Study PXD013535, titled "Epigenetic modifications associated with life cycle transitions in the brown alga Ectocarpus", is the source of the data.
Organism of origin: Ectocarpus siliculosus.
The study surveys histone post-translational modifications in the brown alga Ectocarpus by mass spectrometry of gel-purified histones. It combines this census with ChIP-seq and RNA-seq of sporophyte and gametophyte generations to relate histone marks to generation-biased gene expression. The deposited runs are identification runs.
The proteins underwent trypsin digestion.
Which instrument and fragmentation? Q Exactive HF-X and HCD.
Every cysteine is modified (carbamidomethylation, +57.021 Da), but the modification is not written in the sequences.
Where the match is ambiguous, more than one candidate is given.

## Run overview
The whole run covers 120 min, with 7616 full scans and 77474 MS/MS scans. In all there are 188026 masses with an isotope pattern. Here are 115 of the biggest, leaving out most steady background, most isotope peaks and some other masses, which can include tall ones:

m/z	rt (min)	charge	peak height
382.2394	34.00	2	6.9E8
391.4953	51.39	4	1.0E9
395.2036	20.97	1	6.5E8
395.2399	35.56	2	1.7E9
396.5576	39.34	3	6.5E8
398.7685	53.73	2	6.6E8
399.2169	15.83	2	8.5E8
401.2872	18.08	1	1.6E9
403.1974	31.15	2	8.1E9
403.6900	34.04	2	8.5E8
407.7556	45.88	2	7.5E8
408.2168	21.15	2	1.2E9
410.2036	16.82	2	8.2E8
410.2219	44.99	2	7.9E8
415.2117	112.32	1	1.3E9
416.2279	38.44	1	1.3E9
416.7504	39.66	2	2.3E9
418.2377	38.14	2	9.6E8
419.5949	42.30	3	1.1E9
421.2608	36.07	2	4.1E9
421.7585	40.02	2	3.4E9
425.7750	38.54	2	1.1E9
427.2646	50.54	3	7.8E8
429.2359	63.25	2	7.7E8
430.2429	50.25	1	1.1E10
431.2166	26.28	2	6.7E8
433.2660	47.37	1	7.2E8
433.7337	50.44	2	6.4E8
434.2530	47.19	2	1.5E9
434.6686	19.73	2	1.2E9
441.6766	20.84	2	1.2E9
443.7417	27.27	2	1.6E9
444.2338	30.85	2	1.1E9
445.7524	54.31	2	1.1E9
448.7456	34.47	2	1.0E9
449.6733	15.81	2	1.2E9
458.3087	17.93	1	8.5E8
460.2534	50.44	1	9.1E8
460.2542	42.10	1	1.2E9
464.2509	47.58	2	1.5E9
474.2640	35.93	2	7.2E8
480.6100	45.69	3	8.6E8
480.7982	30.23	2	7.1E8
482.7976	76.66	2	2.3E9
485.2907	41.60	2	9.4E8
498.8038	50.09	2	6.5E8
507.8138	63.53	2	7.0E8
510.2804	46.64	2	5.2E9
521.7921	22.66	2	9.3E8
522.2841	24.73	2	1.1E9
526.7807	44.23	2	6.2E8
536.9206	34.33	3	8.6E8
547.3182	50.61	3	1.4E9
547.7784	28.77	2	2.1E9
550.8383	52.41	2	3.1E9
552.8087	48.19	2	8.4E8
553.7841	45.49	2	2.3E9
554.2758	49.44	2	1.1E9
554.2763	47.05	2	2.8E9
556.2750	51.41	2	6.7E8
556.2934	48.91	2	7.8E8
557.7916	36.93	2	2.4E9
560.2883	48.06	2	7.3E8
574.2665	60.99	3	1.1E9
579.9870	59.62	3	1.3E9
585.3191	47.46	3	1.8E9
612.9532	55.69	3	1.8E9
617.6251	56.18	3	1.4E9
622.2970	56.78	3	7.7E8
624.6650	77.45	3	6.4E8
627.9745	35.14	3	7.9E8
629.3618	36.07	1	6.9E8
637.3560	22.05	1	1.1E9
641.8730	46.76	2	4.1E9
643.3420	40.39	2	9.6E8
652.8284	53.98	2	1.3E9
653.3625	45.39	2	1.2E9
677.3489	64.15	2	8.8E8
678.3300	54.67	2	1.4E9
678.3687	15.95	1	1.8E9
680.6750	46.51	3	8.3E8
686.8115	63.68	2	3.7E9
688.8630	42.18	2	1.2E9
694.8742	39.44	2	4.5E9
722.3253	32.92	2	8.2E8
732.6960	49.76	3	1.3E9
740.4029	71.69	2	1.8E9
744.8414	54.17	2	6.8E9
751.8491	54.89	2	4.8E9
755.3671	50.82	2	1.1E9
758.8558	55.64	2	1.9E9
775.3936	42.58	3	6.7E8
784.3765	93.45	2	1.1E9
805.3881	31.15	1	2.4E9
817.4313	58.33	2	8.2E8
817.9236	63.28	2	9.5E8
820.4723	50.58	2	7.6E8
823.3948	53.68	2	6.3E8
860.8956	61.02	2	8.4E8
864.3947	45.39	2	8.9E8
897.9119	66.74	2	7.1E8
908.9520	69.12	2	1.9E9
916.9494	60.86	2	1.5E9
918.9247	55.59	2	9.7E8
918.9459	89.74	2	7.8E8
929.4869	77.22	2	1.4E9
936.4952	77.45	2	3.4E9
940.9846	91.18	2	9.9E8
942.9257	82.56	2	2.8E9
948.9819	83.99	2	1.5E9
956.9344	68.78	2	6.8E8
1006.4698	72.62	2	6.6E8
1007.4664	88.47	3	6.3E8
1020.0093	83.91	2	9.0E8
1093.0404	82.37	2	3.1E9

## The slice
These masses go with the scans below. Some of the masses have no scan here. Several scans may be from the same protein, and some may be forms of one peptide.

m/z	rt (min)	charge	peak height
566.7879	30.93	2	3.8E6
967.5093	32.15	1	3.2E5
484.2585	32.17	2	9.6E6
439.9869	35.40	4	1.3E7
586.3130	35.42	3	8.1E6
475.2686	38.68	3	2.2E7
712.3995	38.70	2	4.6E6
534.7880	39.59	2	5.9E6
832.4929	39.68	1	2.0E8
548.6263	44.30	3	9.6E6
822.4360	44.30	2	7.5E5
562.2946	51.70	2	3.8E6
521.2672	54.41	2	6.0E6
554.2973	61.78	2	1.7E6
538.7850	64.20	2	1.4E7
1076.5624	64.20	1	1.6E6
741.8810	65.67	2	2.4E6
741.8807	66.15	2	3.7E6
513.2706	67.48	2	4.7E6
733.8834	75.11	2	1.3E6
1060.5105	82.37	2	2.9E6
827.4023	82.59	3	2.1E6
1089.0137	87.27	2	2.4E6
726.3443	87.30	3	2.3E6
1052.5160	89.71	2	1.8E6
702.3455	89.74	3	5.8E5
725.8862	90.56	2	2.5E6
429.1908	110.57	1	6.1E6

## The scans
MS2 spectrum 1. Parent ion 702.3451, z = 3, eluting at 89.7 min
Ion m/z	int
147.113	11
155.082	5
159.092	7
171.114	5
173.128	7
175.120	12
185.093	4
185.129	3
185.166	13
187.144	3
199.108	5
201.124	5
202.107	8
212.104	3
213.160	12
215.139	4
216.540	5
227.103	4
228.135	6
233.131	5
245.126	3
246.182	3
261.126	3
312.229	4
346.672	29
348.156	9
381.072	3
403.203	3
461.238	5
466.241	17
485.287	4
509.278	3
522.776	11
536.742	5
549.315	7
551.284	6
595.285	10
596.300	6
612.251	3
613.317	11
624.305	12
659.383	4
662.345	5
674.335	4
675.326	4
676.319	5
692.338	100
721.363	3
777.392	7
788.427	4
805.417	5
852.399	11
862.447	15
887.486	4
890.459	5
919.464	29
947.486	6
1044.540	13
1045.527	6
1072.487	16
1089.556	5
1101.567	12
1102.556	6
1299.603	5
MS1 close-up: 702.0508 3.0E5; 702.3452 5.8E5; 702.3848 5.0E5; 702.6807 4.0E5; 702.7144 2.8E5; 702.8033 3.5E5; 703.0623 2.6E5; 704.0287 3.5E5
Top hit: SPYIYPMYGLGGLPEGFSR selected as M+1
Assignment confidence: firm
Could also be: none in contention
From: Rab GDP dissociation inhibitor (GDIC1, D8LRP8)
Peak assignments: 692.338 (y6); 919.464 (y9); 346.672 (y6^2+); 466.241 (y4); 1072.487 (b9); 862.447 (y8); 175.120 (y1); 624.305 (b5); 852.399 (b7); 595.285 (y5); 348.156 (b3); 228.135 (internal GLG); 805.417 (y7); 461.238 (b4); 233.131 (internal PY-CO); 199.108 (internal PE-CO); 1299.603 (b12); 1089.556 (y11); 171.114 (internal GL); 674.335 (y6-H2O); 185.093 (b2); 227.103 (internal PE); 261.126 (internal PY); 721.363 (b6); 245.126 (y2-NH3)

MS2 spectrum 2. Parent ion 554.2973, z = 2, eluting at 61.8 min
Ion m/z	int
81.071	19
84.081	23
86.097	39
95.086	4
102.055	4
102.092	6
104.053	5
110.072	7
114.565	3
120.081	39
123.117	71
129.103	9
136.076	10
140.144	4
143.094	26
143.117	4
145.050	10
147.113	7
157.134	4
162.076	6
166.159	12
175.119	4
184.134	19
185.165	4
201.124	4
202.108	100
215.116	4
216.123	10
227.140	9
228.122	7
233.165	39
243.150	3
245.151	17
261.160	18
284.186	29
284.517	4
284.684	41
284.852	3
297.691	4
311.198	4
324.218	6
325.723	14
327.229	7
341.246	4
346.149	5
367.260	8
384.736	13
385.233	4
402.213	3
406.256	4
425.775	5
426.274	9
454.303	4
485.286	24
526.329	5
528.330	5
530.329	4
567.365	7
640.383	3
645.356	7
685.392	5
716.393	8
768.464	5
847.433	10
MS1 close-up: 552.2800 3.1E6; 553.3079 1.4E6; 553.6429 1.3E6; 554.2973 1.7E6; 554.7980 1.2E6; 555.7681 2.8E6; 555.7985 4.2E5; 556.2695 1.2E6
Top hit: FLMAN[Deamidated]GNLVK
Assignment confidence: fair
Could also be: none in contention
From: Rab GDP dissociation inhibitor (GDIC1, D8LRP8), if the peptide is right
Peak assignments: 233.165 (a2); 120.081 (imm. F); 86.097 (imm. L/I); 84.081 (imm. K-NH3); 261.160 (b2); 847.433 (y8); 129.103 (y1-H2O); 716.393 (y7); 147.113 (y1); 645.356 (y6); 104.053 (imm. M); 530.329 (y5); 243.150 (b2-H2O)

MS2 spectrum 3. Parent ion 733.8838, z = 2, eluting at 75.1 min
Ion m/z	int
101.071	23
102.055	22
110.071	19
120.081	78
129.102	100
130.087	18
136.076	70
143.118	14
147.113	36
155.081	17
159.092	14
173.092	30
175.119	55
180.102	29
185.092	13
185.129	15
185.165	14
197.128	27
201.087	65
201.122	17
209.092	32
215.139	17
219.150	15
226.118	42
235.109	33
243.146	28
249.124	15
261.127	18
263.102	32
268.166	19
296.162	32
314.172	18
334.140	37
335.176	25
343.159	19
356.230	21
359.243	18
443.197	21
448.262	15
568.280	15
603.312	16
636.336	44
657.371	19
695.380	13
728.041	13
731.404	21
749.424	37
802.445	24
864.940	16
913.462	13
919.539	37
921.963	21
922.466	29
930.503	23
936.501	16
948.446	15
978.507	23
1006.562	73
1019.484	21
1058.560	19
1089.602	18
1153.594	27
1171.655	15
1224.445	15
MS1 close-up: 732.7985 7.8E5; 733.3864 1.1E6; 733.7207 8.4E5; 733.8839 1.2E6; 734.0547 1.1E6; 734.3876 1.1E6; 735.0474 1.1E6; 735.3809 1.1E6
Top hit: EAIM[Oxidation]SGLLSTLGMK
Assignment confidence: firm
Could also be: none in contention
From: Rab GDP dissociation inhibitor (GDIC1, D8LRP8)
Peak assignments: 129.102 (y1-H2O); 1006.562 (y10); 201.087 (b2); 636.336 (y6); 749.424 (y7); 919.539 (y9); 147.113 (y1); 296.162 (b3-H2O); 173.092 (a2); 1153.594 (y11); 335.176 (y3); 102.055 (a1); 731.404 (y7-H2O); 443.197 (b4-H2O); 314.172 (b3); 261.127 (y2-NH3); 1089.602 (y11-CH4SO); 130.087 (y1-NH3); 448.262 (y4)

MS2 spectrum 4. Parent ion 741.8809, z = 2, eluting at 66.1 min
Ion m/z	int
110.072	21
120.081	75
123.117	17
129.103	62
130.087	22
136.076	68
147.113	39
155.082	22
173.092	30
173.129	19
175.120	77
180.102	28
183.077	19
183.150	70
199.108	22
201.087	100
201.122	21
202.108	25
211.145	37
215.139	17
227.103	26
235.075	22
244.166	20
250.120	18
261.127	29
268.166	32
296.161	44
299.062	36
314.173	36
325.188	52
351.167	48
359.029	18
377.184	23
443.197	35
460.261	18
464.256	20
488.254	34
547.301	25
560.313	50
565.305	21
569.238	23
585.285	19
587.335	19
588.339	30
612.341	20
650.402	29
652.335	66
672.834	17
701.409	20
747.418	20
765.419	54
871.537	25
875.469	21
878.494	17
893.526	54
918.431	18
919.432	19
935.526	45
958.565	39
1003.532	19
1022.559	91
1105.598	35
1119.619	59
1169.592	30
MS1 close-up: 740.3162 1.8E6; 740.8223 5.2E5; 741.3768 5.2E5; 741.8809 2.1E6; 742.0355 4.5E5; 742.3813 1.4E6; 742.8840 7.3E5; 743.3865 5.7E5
Relative to scan 3, the neutral mass is about 15.99 Da heavier. Recurring here: scan 3's b2, b3 and y1. Shifted by that mass: that scan's y3 to 351.167, y4 to 464.256, y6 to 652.335, y7 to 765.419, y9 to 935.526.
Top hit: EAIM[Oxidation]SGLLSTLGM[Oxidation]K
Assignment confidence: firm
Could also be: none in contention
From: Rab GDP dissociation inhibitor (GDIC1, D8LRP8)
Peak assignments: 201.087 (b2); 1022.559 (y10); 652.335 (y6); 129.103 (y1-H2O); 765.419 (y7); 351.167 (y3); 935.526 (y9); 296.161 (b3-H2O); 147.113 (y1); 958.565 (y10-CH4SO); 314.173 (b3); 1105.598 (y11-CH4SO); 443.197 (b4-H2O); 173.092 (a2); 588.339 (y6-CH4SO); 1169.592 (y11); 130.087 (y1-NH3); 565.305 (y5); 464.256 (y4); 183.077 (b2-H2O)

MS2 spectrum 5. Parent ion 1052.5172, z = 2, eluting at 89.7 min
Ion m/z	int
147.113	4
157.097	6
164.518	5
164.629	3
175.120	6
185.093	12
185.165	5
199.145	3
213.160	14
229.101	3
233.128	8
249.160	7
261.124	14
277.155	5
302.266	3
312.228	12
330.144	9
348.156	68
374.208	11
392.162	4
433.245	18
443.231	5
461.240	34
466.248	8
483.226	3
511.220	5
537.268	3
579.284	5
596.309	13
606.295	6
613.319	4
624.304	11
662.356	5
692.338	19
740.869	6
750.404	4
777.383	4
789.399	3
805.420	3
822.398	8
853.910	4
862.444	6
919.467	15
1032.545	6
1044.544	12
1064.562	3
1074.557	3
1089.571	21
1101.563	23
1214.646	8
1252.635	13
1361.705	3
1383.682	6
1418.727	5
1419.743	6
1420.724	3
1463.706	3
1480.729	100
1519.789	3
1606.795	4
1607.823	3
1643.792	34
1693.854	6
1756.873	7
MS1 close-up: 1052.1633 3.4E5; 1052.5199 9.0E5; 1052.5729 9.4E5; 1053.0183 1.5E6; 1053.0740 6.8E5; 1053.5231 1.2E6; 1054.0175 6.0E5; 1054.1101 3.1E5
Top hit: SPYIYPMYGLGGLPEGFSR
Assignment confidence: firm
Could also be: none in contention
From: Rab GDP dissociation inhibitor (GDIC1, D8LRP8)
Peak assignments: 1480.729 (y14); 348.156 (b3); 461.240 (b4); 1643.792 (y15); 1089.571 (y11); 692.338 (y6); 433.245 (a4); 919.467 (y9); 261.124 (internal PY); 596.309 (a5); 1252.635 (y12); 185.093 (b2); 624.304 (b5); 374.208 (internal PYI); 330.144 (b3-H2O); 822.398 (y15^2+); 233.128 (internal PY-CO); 249.160 (internal YI-CO); 1756.873 (y16); 1032.545 (y10); 1383.682 (y13); 157.097 (a2); 740.869 (y14^2+); 175.120 (y1); 606.295 (b5-H2O); 862.444 (y8); 443.231 (b4-H2O); 277.155 (internal YI); 392.162 (internal YPM); 537.268 (internal PYIY); 229.101 (internal PM); 1463.706 (y14-NH3); 805.420 (y7)

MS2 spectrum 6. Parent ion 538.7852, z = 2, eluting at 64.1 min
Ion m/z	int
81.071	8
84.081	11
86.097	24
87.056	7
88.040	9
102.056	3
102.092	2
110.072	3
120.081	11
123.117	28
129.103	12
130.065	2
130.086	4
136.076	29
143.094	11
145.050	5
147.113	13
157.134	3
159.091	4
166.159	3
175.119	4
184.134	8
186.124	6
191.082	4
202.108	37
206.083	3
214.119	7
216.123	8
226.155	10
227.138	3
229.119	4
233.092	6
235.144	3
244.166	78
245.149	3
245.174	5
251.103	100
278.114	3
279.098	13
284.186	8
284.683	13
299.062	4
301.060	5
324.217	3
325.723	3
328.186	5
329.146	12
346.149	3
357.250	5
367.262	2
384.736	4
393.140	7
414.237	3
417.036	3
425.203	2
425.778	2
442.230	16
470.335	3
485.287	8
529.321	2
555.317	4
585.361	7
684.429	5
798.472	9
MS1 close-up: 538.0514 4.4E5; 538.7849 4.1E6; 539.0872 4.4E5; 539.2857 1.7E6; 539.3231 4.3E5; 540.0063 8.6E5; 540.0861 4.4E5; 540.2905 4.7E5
Top hit: DYNVDLIPK
Assignment confidence: firm
Could also be: none in contention
From: Rab GDP dissociation inhibitor (GDIC1, D8LRP8)
Peak assignments: 251.103 (a2); 244.166 (y2); 136.076 (imm. Y); 86.097 (imm. L/I); 442.230 (internal NVDL); 147.113 (y1); 279.098 (b2); 329.146 (internal NVD); 129.103 (y1-H2O); 84.081 (imm. K-NH3); 226.155 (y2-H2O); 798.472 (y7); 88.040 (a1); 393.140 (b3); 585.361 (y5); 214.119 (internal NV); 87.056 (imm. N); 186.124 (internal NV-CO); 328.186 (internal VDL); 684.429 (y6); 357.250 (y3); 130.086 (y1-NH3); 229.119 (internal DL); 278.114 (internal YN); 470.335 (y4); 227.138 (y2-NH3)

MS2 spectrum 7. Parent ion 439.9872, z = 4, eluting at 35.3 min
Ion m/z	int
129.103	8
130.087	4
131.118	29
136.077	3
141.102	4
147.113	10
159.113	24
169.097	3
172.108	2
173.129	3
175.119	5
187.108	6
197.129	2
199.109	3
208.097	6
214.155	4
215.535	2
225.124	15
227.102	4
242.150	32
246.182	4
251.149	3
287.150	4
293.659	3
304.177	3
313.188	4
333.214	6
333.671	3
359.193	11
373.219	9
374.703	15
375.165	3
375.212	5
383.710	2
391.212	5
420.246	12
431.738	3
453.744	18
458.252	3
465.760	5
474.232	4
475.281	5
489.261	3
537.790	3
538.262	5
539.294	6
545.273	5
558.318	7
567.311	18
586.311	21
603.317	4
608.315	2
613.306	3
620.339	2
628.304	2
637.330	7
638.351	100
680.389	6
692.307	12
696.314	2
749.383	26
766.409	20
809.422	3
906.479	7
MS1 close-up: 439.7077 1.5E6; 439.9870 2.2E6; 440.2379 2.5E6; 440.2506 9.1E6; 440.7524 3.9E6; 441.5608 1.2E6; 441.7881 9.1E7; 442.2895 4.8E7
Top hit: FRPGQPPAPELGHPTR
Assignment confidence: firm
Could also be: none in contention
From: Rab GDP dissociation inhibitor (GDIC1, D8LRP8)
Peak assignments: 586.311 (b5); 453.744 (y8^2+); 373.219 (y3); 558.318 (a5); 906.479 (y8); 680.389 (y6); 175.119 (y1); 391.212 (y11^3+); 287.150 (b2-NH3); 304.177 (b2); 489.261 (y9^2+); 293.659 (b5^2+); 809.422 (y7); 333.671 (b6-NH3^2+); 458.252 (b4); 537.790 (y10^2+)

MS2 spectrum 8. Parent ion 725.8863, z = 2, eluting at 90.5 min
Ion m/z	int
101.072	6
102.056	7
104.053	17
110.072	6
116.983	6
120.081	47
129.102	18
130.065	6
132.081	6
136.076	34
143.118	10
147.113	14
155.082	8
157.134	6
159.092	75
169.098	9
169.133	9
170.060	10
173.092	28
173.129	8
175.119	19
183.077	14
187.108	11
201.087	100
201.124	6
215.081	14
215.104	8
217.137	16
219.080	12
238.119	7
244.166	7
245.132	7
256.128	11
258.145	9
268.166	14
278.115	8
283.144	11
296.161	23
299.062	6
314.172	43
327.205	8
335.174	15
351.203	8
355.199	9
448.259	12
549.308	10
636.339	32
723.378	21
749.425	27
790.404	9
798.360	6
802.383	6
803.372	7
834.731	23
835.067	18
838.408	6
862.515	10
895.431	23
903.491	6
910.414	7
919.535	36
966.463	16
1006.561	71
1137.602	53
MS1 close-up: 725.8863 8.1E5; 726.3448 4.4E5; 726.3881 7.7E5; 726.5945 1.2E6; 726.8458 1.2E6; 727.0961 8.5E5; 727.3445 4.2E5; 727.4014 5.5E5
Relative to scan 3, the neutral mass is about 15.99 Da lighter. The peaks in common include scan 3's b3, y1, y3, y4, y6, y7, y9 and y10. Moved by the same mass: scan 3's y11 to 1137.602.
Top hit: EAIMSGLLSTLGMK
Assignment confidence: firm
Could also be: none in contention
From: Rab GDP dissociation inhibitor (GDIC1, D8LRP8)
Peak assignments: 201.087 (b2); 1006.561 (y10); 1137.602 (y11); 314.172 (b3); 919.535 (y9); 636.339 (y6); 173.092 (a2); 749.425 (y7); 296.161 (b3-H2O); 129.102 (y1-H2O); 104.053 (imm. M); 217.137 (internal IM-CO); 335.174 (y3); 147.113 (y1); 183.077 (b2-H2O); 448.259 (y4); 219.080 (internal MS); 549.308 (y5); 862.515 (y8); 258.145 (internal SGL); 173.129 (internal LS-CO); 102.056 (a1); 245.132 (internal IM); 201.124 (internal LS)

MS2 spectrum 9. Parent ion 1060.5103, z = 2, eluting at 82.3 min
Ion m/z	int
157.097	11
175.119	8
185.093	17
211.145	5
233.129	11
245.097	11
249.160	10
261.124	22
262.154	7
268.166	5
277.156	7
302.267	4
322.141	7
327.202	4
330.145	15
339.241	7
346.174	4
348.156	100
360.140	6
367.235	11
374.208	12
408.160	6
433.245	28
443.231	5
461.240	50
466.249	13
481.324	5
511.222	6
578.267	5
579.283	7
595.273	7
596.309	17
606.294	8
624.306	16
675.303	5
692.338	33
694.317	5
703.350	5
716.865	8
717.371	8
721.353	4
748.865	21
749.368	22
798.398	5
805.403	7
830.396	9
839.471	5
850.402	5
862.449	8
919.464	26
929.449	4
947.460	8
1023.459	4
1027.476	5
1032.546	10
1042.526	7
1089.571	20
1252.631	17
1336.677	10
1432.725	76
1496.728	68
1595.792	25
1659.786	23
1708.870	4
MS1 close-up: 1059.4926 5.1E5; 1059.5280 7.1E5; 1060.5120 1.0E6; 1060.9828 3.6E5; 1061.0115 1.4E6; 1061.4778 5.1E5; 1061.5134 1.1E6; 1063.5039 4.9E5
Against scan 5, the neutral mass is about 15.99 Da heavier. Recurring here: scan 5's b5, y1, y6, y8, y9, y10, y11 and y12. Shifted by that mass, divided by the ion's charge: scan 5's y14 to 1496.728, y14^2+ to 748.865, y15 to 1659.786, y15^2+ to 830.396.
Top hit: SPYIYPM[Oxidation]YGLGGLPEGFSR
Assignment confidence: firm
Could also be: none in contention
From: Rab GDP dissociation inhibitor (GDIC1, D8LRP8)
Peak assignments: 348.156 (b3); 1432.725 (y14-CH4SO); 1496.728 (y14); 461.240 (b4); 692.338 (y6); 433.245 (a4); 919.464 (y9); 1595.792 (y15-CH4SO); 1659.786 (y15); 749.368 (y14^2+ isotope); 261.124 (internal PY); 748.865 (y14^2+); 1089.571 (y11); 596.309 (a5); 185.093 (b2); 1252.631 (y12); 624.306 (b5); 330.145 (b3-H2O); 374.208 (internal PYI); 233.129 (internal PY-CO); 157.097 (a2); 245.097 (internal PM[Oxidation]); 1032.546 (y10); 249.160 (internal YI-CO); 830.396 (y15^2+); 606.294 (b5-H2O); 717.371 (y14-CH4SO^2+ isotope); 862.449 (y8); 716.865 (y14-CH4SO^2+); 175.119 (y1); 277.156 (internal YI); 262.154 (y2); 408.160 (internal YPM[Oxidation]); 798.398 (y15-CH4SO^2+); 211.145 (internal LP); 268.166 (internal GLP); 703.350 (b6-H2O); 443.231 (b4-H2O); 675.303 (y6-NH3); 578.267 (internal PM[Oxidation]YGL); 1708.870 (y16-CH4SO); 721.353 (b6)

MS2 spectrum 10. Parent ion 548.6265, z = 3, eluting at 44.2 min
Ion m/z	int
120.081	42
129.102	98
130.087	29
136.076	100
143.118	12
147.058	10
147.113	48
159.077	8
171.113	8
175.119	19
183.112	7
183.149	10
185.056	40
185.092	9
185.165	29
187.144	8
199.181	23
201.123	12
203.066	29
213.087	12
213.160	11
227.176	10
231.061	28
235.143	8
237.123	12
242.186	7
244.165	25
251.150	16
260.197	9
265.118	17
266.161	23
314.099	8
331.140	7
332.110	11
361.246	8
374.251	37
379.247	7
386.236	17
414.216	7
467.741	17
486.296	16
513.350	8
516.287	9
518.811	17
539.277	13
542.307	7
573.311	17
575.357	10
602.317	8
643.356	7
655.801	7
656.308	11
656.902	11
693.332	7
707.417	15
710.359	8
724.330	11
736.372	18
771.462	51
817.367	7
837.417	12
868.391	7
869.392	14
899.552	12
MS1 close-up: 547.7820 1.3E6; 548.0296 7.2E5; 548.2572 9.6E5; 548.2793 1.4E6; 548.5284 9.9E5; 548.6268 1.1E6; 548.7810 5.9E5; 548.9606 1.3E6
Top hit: DDTYLHKPALETIK
Assignment confidence: firm
Could also be: none in contention
From: Rab GDP dissociation inhibitor (GDIC1, D8LRP8)
Peak assignments: 136.076 (imm. Y); 129.102 (y1-H2O); 771.462 (y7); 147.113 (y1); 130.087 (y1-NH3); 203.066 (a2); 231.061 (b2); 386.236 (y7^2+); 518.811 (y9^2+); 707.417 (y12^2+); 899.552 (y8); 332.110 (b3); 575.357 (y10^2+); 260.197 (y2); 314.099 (b3-H2O); 361.246 (y3); 414.216 (internal YLH); 542.307 (internal YLHK); 242.186 (y2-H2O); 379.247 (internal LHK)

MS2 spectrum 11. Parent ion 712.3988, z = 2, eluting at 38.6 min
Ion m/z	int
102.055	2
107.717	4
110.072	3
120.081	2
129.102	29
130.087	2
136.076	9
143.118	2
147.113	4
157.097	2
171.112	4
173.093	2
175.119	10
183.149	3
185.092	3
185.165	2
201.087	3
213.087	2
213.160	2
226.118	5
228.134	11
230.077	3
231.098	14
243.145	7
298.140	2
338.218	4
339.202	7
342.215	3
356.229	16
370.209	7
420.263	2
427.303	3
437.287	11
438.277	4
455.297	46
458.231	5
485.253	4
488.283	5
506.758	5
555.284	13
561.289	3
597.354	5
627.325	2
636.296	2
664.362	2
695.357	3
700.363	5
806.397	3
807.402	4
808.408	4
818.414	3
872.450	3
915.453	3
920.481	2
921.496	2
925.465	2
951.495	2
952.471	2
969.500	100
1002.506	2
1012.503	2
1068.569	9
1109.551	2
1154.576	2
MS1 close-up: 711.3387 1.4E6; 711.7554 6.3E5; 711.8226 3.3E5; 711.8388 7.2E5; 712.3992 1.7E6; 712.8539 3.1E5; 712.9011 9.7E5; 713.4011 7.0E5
Top hit: INKVPATPDEALR
Assignment confidence: firm
Could also be: none in contention
From: Rab GDP dissociation inhibitor (GDIC1, D8LRP8)
Peak assignments: 969.500 (y9); 455.297 (b4); 356.229 (b3); 228.134 (b2); 437.287 (b4-H2O); 175.119 (y1); 1068.569 (y10); 339.202 (b3-NH3); 243.145 (internal NK); 700.363 (y6); 488.283 (y4); 485.253 (y9^2+); 338.218 (b3-H2O); 185.092 (internal PD-CO); 342.215 (y3-NH3); 427.303 (a4); 201.087 (internal EA); 872.450 (y8); 173.093 (internal AT); 102.055 (imm. E); 951.495 (y9-H2O); 213.087 (internal PD); 952.471 (y9-NH3)

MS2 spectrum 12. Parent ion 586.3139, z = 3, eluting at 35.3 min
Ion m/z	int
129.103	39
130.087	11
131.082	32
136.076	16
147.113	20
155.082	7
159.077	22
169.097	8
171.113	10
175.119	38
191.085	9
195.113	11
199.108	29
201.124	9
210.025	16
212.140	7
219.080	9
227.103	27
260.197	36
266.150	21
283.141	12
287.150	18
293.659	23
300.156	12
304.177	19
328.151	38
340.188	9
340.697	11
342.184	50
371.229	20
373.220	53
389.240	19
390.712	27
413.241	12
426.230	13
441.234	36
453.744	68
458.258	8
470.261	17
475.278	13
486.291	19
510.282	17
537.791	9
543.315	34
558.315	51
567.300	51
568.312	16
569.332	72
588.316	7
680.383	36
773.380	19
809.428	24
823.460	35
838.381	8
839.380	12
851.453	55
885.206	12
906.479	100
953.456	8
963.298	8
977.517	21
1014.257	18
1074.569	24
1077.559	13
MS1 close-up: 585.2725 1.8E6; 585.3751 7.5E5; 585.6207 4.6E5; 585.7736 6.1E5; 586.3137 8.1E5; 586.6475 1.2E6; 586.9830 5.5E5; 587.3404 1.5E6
The same neutral mass as scan 7, at another charge and at about the same time. Shared peaks include scan 7's b5^2+, y1, y3, y6, y7, y8, y8^2+ and y10^2+.
Top hit: FRPGQPPAPELGHPTR
Assignment confidence: firm
Could also be: none in contention
From: Rab GDP dissociation inhibitor (GDIC1, D8LRP8)
Peak assignments: 906.479 (y8); 453.744 (y8^2+); 851.453 (b8); 373.220 (y3); 567.300 (y5); 342.184 (b6^2+); 175.119 (y1); 680.383 (y6); 823.460 (a8); 199.108 (internal PT); 390.712 (b7^2+); 227.103 (internal PE); 1074.569 (y10); 809.428 (y7); 293.659 (b5^2+); 977.517 (y9); 266.150 (internal PPA); 304.177 (b2); 287.150 (b2-NH3); 510.282 (y4); 1077.559 (b10); 426.230 (b8^2+); 283.141 (internal PGQ); 300.156 (internal ELG); 195.113 (internal PP); 340.697 (y6^2+); 171.113 (internal LG); 537.791 (y10^2+); 340.188 (internal PEL); 169.097 (internal PA); 155.082 (internal PG)

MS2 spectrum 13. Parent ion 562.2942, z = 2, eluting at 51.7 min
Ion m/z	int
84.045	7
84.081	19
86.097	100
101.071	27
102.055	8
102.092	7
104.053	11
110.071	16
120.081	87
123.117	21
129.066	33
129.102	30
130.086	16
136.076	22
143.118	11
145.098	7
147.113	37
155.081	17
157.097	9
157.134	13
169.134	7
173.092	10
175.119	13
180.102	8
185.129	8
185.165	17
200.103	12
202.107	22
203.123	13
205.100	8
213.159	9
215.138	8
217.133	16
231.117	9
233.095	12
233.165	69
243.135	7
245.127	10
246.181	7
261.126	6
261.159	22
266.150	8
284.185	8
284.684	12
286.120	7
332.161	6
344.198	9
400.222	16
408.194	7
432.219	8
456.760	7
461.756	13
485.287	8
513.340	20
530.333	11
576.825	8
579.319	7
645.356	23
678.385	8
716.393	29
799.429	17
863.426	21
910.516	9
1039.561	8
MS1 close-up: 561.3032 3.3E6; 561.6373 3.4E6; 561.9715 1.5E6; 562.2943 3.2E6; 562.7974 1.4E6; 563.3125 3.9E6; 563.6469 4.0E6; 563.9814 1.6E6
Top hit: FLM[Oxidation]AN[Deamidated]GNLVK
Assignment confidence: good
Could also be: none in contention
From: Rab GDP dissociation inhibitor (GDIC1, D8LRP8)
Peak assignments: 86.097 (imm. L/I); 120.081 (imm. F); 233.165 (a2); 147.113 (y1); 129.102 (y1-H2O); 716.393 (y7); 645.356 (y6); 261.159 (b2); 863.426 (y8); 84.081 (imm. K-NH3); 185.165 (internal LV-CO); 799.429 (y8-CH4SO); 130.086 (y1-NH3); 400.222 (y8-CH4SO^2+); 530.333 (y5); 104.053 (imm. M); 344.198 (b3-CH4SO); 213.159 (internal LV); 432.219 (y8^2+); 246.181 (y2); 408.194 (b3); 261.126 (internal LM[Oxidation]); 332.161 (internal LM[Oxidation]A)

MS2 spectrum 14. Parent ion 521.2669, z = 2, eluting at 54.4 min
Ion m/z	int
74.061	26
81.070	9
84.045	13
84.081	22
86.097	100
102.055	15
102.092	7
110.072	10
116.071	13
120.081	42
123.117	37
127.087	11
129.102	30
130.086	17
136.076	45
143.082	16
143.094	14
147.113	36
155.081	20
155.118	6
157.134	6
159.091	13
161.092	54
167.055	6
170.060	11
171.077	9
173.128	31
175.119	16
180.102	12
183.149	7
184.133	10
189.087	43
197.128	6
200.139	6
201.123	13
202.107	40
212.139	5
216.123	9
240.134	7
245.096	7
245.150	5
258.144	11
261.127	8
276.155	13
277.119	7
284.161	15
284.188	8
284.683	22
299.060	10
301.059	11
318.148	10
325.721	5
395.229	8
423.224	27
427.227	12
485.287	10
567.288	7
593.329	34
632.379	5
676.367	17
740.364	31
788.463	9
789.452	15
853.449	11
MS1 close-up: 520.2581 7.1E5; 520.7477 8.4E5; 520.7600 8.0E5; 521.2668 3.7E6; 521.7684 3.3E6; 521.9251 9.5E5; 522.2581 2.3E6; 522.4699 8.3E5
Top hit: TSLM[Oxidation]GIFEK
Assignment confidence: firm
Could also be: none in contention
From: Rab GDP dissociation inhibitor (GDIC1, D8LRP8)
Peak assignments: 86.097 (imm. L/I); 161.092 (a2); 189.087 (b2); 120.081 (imm. F); 147.113 (y1); 593.329 (y5); 740.364 (y6); 173.128 (internal SL-CO); 129.102 (y1-H2O); 423.224 (y3); 74.061 (a1); 84.081 (imm. K-NH3); 130.086 (y1-NH3); 676.367 (y6-CH4SO); 102.055 (imm. E); 789.452 (y7-CH4SO); 284.161 (b3-H2O); 84.045 (imm. E-H2O); 201.123 (internal SL); 276.155 (y2); 427.227 (y7^2+); 258.144 (y2-H2O); 853.449 (y7); 318.148 (internal LM[Oxidation]G); 171.077 (b2-H2O); 395.229 (y7-CH4SO^2+); 261.127 (internal LM[Oxidation]); 277.119 (internal FE)

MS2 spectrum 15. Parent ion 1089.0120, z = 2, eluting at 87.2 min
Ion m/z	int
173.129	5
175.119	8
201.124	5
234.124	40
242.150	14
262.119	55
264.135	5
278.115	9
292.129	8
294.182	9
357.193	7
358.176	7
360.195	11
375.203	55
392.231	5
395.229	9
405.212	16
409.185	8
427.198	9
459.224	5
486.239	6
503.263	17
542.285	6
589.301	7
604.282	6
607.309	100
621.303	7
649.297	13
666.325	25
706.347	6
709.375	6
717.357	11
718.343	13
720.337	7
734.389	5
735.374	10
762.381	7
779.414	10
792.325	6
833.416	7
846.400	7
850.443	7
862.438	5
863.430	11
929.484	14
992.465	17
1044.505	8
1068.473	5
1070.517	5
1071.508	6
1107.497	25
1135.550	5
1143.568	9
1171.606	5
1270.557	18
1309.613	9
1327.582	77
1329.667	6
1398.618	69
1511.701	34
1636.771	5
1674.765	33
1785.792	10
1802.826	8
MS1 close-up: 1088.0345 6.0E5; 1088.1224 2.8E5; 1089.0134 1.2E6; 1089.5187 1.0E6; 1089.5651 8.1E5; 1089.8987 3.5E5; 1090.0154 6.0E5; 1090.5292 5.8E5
Top hit: NFLQYLAGYDEQQPDTFK
Assignment confidence: firm
Could also be: none in contention
From: Rab GDP dissociation inhibitor (GDIC1, D8LRP8)
Peak assignments: 607.309 (y5); 1327.582 (y11); 1398.618 (y12); 375.203 (b3); 262.119 (b2); 234.124 (a2); 1511.701 (y13); 1674.765 (y14); 1107.497 (y9); 666.325 (b5); 1270.557 (y10); 503.263 (b4); 992.465 (y8); 405.212 (internal LQY); 242.150 (internal LQ); 718.343 (y6-NH3); 649.297 (b5-NH3); 863.430 (y7); 717.357 (y6-H2O); 1785.792 (y15-NH3); 735.374 (y6); 779.414 (b6); 294.182 (y2); 395.229 (y3); 292.129 (internal QY); 1802.826 (y15); 850.443 (b7); 358.176 (b3-NH3); 846.400 (y7-NH3); 589.301 (y5-H2O); 357.193 (b3-H2O); 833.416 (b7-NH3); 762.381 (b6-NH3); 486.239 (b4-NH3); 264.135 (internal QY-CO)

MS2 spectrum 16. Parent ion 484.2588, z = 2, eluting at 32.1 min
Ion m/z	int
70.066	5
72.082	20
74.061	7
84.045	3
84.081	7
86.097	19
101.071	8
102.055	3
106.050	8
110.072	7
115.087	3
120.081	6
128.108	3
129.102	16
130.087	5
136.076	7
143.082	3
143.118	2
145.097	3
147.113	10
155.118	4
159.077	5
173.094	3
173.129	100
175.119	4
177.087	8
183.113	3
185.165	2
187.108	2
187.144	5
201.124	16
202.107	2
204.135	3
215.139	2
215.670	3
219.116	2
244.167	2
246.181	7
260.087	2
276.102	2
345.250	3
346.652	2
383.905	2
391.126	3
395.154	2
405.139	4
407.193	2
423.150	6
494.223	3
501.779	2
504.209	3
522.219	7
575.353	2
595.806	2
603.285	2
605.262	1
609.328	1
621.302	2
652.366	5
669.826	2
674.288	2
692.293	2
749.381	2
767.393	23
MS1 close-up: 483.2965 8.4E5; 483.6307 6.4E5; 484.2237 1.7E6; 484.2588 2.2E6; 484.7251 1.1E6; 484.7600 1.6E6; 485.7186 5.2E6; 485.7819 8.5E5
Top hit: TVDGSYVVK
Assignment confidence: firm
Could also be: none in contention
From: Rab GDP dissociation inhibitor (GDIC1, D8LRP8)
Peak assignments: 173.129 (a2); 767.393 (y7); 72.082 (imm. V); 129.102 (y1-H2O); 201.124 (b2); 147.113 (y1); 84.081 (imm. K-NH3); 74.061 (a1); 246.181 (y2); 136.076 (imm. Y); 423.150 (internal DGSY); 130.087 (y1-NH3); 652.366 (y6); 345.250 (y3); 183.113 (b2-H2O); 260.087 (internal DGS); 407.193 (internal GSYV); 749.381 (y7-H2O); 605.262 (b6-H2O)

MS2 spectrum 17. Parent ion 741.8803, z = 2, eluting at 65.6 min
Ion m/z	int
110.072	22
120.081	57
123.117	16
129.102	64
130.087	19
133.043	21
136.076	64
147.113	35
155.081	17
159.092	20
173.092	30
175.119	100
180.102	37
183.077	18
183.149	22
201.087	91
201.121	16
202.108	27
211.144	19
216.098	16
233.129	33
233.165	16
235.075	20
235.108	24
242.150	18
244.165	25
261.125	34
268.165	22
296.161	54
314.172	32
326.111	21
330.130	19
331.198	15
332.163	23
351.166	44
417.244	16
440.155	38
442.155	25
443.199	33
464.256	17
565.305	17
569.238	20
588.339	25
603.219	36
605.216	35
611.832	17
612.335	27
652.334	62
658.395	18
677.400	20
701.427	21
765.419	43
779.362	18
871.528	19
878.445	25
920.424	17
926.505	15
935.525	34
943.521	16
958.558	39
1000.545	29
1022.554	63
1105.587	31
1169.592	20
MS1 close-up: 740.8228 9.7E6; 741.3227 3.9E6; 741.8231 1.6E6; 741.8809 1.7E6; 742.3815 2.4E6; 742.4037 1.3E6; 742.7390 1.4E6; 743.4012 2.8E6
Same precursor as scan 4 and at about the same time. Shared peaks include scan 4's y3, y4, y5, y6, y7, y9, y10 and y11.
Top hit: EAIM[Oxidation]SGLLSTLGM[Oxidation]K
Assignment confidence: firm
Could also be: none in contention
From: Rab GDP dissociation inhibitor (GDIC1, D8LRP8)
Peak assignments: 201.087 (b2); 129.102 (y1-H2O); 1022.554 (y10); 652.334 (y6); 296.161 (b3-H2O); 351.166 (y3); 765.419 (y7); 958.558 (y10-CH4SO); 147.113 (y1); 935.525 (y9); 443.199 (b4-H2O); 314.172 (b3); 1105.587 (y11-CH4SO); 173.092 (a2); 588.339 (y6-CH4SO); 332.163 (internal AIM[Oxidation]); 1169.592 (y11); 871.528 (y9-CH4SO); 130.087 (y1-NH3); 183.077 (b2-H2O); 464.256 (y4); 565.305 (y5)

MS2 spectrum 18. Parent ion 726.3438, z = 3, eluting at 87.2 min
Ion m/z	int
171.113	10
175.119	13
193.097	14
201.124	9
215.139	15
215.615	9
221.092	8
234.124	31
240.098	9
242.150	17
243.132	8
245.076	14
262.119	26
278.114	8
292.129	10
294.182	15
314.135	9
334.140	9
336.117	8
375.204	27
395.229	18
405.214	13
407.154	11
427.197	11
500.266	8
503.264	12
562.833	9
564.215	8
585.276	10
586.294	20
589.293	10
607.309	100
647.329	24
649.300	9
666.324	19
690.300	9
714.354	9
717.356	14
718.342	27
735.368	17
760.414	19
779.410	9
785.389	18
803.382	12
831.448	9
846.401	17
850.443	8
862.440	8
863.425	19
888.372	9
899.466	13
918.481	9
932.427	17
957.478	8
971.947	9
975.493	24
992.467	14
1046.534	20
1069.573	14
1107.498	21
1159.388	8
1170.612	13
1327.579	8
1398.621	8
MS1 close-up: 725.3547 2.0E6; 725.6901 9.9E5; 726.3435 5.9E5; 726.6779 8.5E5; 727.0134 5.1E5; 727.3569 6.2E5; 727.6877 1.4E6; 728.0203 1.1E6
Same neutral mass as scan 15, in a different charge state and at about the same time. Shared peaks include that scan's y3, y5, y6, y7, y8, y9, y11 and y12.
Top hit: NFLQYLAGYDEQQPDTFK
Assignment confidence: firm
Could also be: none in contention
From: Rab GDP dissociation inhibitor (GDIC1, D8LRP8)
Peak assignments: 607.309 (y5); 234.124 (a2); 718.342 (y6-NH3); 375.204 (b3); 262.119 (b2); 1107.498 (y9); 666.324 (b5); 863.425 (y7); 395.229 (y3); 735.368 (y6); 846.401 (y7-NH3); 242.150 (internal LQ); 294.182 (y2); 717.356 (y6-H2O); 193.097 (internal GY-CO); 245.076 (internal DE); 992.467 (y8); 405.214 (internal LQY); 503.264 (b4); 407.154 (internal AGYD); 292.129 (internal QY); 589.293 (y5-H2O); 779.410 (b6); 649.300 (b5-NH3); 314.135 (internal PDT); 1327.579 (y11); 850.443 (b7); 336.117 (internal GYD); 1398.621 (y12); 221.092 (internal GY)

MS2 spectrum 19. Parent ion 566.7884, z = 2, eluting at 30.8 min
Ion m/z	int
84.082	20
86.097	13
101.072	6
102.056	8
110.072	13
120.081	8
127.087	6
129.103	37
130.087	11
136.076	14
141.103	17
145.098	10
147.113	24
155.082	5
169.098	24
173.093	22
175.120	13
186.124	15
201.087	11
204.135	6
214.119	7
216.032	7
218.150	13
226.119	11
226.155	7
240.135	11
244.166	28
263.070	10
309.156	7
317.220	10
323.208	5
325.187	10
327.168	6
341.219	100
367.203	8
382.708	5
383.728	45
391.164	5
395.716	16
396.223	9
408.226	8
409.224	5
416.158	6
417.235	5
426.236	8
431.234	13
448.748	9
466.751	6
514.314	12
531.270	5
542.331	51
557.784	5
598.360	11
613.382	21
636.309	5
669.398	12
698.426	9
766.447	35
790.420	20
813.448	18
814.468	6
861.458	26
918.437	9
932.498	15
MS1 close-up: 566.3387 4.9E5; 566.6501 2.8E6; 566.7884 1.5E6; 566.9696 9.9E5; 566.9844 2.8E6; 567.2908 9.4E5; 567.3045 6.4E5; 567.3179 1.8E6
Top hit: ATM[Oxidation]DGVPQVAK
Assignment confidence: firm
Could also be: none in contention
From: Rab GDP dissociation inhibitor (GDIC1, D8LRP8)
Peak assignments: 542.331 (y5); 129.103 (y1-H2O); 147.113 (y1); 173.093 (b2); 84.082 (imm. K-NH3); 813.448 (y8); 218.150 (y2); 130.087 (y1-NH3); 145.098 (a2); 317.220 (y3); 698.426 (y7); 101.072 (imm. Q); 155.082 (b2-H2O); 557.784 (p-H2O^2+); 531.270 (y10^2+)

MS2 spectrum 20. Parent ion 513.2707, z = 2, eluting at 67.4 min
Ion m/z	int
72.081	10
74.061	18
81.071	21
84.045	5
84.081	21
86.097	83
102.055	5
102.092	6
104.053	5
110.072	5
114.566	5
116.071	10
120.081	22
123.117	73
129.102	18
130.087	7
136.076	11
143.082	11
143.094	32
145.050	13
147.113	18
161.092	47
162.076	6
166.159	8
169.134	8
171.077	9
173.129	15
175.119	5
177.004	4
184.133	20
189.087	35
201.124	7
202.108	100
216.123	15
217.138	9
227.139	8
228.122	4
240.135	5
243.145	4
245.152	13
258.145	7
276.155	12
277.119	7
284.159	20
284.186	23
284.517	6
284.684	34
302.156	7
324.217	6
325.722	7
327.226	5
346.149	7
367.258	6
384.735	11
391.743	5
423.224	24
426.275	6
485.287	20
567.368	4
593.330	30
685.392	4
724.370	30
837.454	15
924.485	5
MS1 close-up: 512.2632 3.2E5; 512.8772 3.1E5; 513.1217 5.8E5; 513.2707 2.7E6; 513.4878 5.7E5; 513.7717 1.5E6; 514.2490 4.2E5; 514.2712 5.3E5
Against scan 14, the neutral mass is about 15.99 Da lighter. Shared peaks include that scan's b2, y1, y2, y3 and y5. Moved by the same mass: scan 14's y6 to 724.370, y7 to 837.454.
Top hit: TSLMGIFEK
Assignment confidence: firm
Could also be: none in contention
From: Rab GDP dissociation inhibitor (GDIC1, D8LRP8)
Peak assignments: 86.097 (imm. L/I); 161.092 (a2); 189.087 (b2); 593.330 (y5); 724.370 (y6); 423.224 (y3); 120.081 (imm. F); 84.081 (imm. K-NH3); 284.159 (b3-H2O); 74.061 (a1); 129.102 (y1-H2O); 147.113 (y1); 837.454 (y7); 276.155 (y2); 171.077 (b2-H2O); 258.145 (y2-H2O); 302.156 (internal LMG); 130.087 (y1-NH3); 102.055 (imm. E); 924.485 (y8); 84.045 (imm. E-H2O); 104.053 (imm. M)

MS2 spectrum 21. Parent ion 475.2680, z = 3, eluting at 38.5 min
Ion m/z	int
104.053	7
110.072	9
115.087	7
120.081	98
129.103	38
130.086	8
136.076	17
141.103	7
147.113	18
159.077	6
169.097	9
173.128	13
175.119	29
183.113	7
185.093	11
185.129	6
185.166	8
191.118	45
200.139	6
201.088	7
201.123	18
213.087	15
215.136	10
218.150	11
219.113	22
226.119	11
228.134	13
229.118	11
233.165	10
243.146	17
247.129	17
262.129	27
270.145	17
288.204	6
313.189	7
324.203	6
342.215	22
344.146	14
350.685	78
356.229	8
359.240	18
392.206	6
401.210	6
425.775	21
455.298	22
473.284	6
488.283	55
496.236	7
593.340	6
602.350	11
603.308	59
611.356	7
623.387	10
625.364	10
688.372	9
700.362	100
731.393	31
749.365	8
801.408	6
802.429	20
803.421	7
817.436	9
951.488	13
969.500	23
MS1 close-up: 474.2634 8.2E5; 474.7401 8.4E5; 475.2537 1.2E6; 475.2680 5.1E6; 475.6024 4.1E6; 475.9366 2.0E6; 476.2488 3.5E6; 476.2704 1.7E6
The same neutral mass as scan 11, in a different charge state and at about the same time. Recurring here: that scan's b2, b3, b4, y1, y4, y6 and y9.
Top hit: INKVPATPDEALR
Assignment confidence: firm
Could also be: none in contention
From: Rab GDP dissociation inhibitor (GDIC1, D8LRP8)
Peak assignments: 700.362 (y6); 350.685 (y6^2+); 603.308 (y5); 488.283 (y4); 175.119 (y1); 969.500 (y9); 455.298 (b4); 342.215 (y3-NH3); 359.240 (y3); 243.146 (internal NK); 270.145 (internal PAT); 213.087 (internal PD); 228.134 (b2); 951.488 (y9-H2O); 185.093 (internal PD-CO); 623.387 (b6); 169.097 (internal PA); 356.229 (b3); 201.088 (internal EA); 141.103 (internal PA-CO); 801.408 (y7); 288.204 (y2); 392.206 (y7-H2O^2+); 185.129 (internal AL); 200.139 (a2); 401.210 (y7^2+)

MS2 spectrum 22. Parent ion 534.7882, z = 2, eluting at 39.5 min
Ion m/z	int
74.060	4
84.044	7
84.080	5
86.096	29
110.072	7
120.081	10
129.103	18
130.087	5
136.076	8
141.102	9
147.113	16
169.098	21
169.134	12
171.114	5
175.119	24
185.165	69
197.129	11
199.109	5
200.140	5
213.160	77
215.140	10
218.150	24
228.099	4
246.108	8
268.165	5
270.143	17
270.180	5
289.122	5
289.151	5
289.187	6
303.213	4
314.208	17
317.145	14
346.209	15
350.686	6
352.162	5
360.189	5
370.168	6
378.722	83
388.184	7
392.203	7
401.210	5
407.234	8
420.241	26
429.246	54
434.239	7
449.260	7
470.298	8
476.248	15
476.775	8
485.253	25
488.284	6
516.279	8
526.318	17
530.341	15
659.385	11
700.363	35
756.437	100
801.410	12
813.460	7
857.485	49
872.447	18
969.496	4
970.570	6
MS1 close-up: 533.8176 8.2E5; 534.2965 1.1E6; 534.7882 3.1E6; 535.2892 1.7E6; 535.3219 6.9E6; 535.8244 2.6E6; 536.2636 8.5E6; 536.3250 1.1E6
Compared with scan 21, the neutral mass is about 355.22 Da lighter. Shared peaks include scan 21's y1, y4, y6, y6^2+, y7, y7^2+ and y9. Shifted by that mass: scan 21's b6 to 268.165 (b3 here).
Top hit: VPATPDEALR
Assignment confidence: firm
Could also be: none in contention
From: Rab GDP dissociation inhibitor (GDIC1, D8LRP8)
Peak assignments: 700.363 (y6); 86.096 (imm. L/I); 485.253 (y9^2+); 175.119 (y1); 872.447 (y8); 270.143 (internal PAT); 476.248 (y9-H2O^2+); 169.134 (a2); 801.410 (y7); 197.129 (b2); 84.044 (imm. E-H2O); 392.203 (y7-H2O^2+); 350.686 (y6^2+); 488.284 (y4); 401.210 (y7^2+); 268.165 (b3); 74.060 (imm. T); 969.496 (y9)

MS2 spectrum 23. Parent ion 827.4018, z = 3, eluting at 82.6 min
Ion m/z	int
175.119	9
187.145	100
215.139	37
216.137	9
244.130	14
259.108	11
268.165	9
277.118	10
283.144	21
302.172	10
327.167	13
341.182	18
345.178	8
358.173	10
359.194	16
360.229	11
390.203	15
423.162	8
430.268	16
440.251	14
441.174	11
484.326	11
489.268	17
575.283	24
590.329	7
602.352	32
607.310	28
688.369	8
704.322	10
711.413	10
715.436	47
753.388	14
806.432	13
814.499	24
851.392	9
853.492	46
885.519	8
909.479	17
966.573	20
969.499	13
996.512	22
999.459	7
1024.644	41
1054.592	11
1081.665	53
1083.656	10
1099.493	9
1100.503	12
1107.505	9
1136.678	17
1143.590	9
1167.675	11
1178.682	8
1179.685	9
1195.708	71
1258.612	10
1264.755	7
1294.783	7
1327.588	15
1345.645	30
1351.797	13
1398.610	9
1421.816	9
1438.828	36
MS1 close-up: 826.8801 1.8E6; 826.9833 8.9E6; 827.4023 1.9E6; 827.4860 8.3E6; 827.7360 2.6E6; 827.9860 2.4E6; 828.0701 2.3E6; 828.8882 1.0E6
Relative to scan 18, the neutral mass is about 303.17 Da heavier. Shared peaks include scan 18's y5, y9, y11 and y12. Shifted by that mass: scan 18's b4 to 806.432 (b6 here), b5 to 969.499 (b7 here).
Top hit: FRNFLQYLAGYDEQQPDTFK
Assignment confidence: good
Could also be: none in contention
From: Rab GDP dissociation inhibitor (GDIC1, D8LRP8)
Peak assignments: 607.310 (y5); 283.144 (b4^2+); 1327.588 (y11); 969.499 (b7); 806.432 (b6); 1107.505 (y9); 1398.610 (y12)
Further peaks fit a co-eluting peptide: TISGVNGPLVILENVK, 2+, precursor 826.98. Ions: 215.139 (b2); 302.172 (b3); 359.194 (b4); 489.268 (y4); 602.352 (y5); 715.436 (y6); 1024.644 (y9); 1081.665 (y10); 1195.708 (y11); 1294.783 (y12); 1351.797 (y13); 1438.828 (y14)

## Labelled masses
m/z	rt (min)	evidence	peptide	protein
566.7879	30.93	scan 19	ATM[Oxidation]DGVPQVAK	GDIC1
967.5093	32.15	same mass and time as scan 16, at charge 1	TVDGSYVVK	GDIC1
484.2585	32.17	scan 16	TVDGSYVVK	GDIC1
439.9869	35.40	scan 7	FRPGQPPAPELGHPTR	GDIC1
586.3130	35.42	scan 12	FRPGQPPAPELGHPTR	GDIC1
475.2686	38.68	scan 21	INKVPATPDEALR	GDIC1
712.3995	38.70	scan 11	INKVPATPDEALR	GDIC1
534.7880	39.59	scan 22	VPATPDEALR	GDIC1
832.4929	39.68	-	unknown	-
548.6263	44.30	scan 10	DDTYLHKPALETIK	GDIC1
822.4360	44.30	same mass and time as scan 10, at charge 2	DDTYLHKPALETIK	GDIC1
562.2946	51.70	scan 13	FLM[Oxidation]AN[Deamidated]GNLVK	GDIC1
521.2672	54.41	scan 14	TSLM[Oxidation]GIFEK	GDIC1
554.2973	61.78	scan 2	FLMAN[Deamidated]GNLVK (uncertain)	GDIC1, if the peptide is right
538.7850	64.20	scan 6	DYNVDLIPK	GDIC1
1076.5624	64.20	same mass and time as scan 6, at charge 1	DYNVDLIPK	GDIC1
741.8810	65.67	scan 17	EAIM[Oxidation]SGLLSTLGM[Oxidation]K	GDIC1
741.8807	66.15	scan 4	EAIM[Oxidation]SGLLSTLGM[Oxidation]K	GDIC1
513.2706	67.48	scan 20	TSLMGIFEK	GDIC1
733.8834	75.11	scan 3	EAIM[Oxidation]SGLLSTLGMK	GDIC1
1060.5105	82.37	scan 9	SPYIYPM[Oxidation]YGLGGLPEGFSR	GDIC1
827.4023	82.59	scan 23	FRNFLQYLAGYDEQQPDTFK	GDIC1
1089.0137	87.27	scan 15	NFLQYLAGYDEQQPDTFK	GDIC1
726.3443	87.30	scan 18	NFLQYLAGYDEQQPDTFK	GDIC1
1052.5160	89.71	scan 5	SPYIYPMYGLGGLPEGFSR	GDIC1
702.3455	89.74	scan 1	SPYIYPMYGLGGLPEGFSR selected as M+1	GDIC1
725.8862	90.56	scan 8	EAIMSGLLSTLGMK	GDIC1
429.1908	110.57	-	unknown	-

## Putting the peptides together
- Scans 1, 3, 4, 5, 6, 7, 8, 9, 10, 11, 12, 13, 14, 15, 16, 17, 18, 19, 20, 21, 22 and 23: 13 peptides of Rab GDP dissociation inhibitor (GDIC1, D8LRP8). These scans cover residues 45-58, 84-118, 133-141, 145-166, 169-188, 223-236, 251-269 and 300-310 of its 477 residues. Scan 2 may belong here too.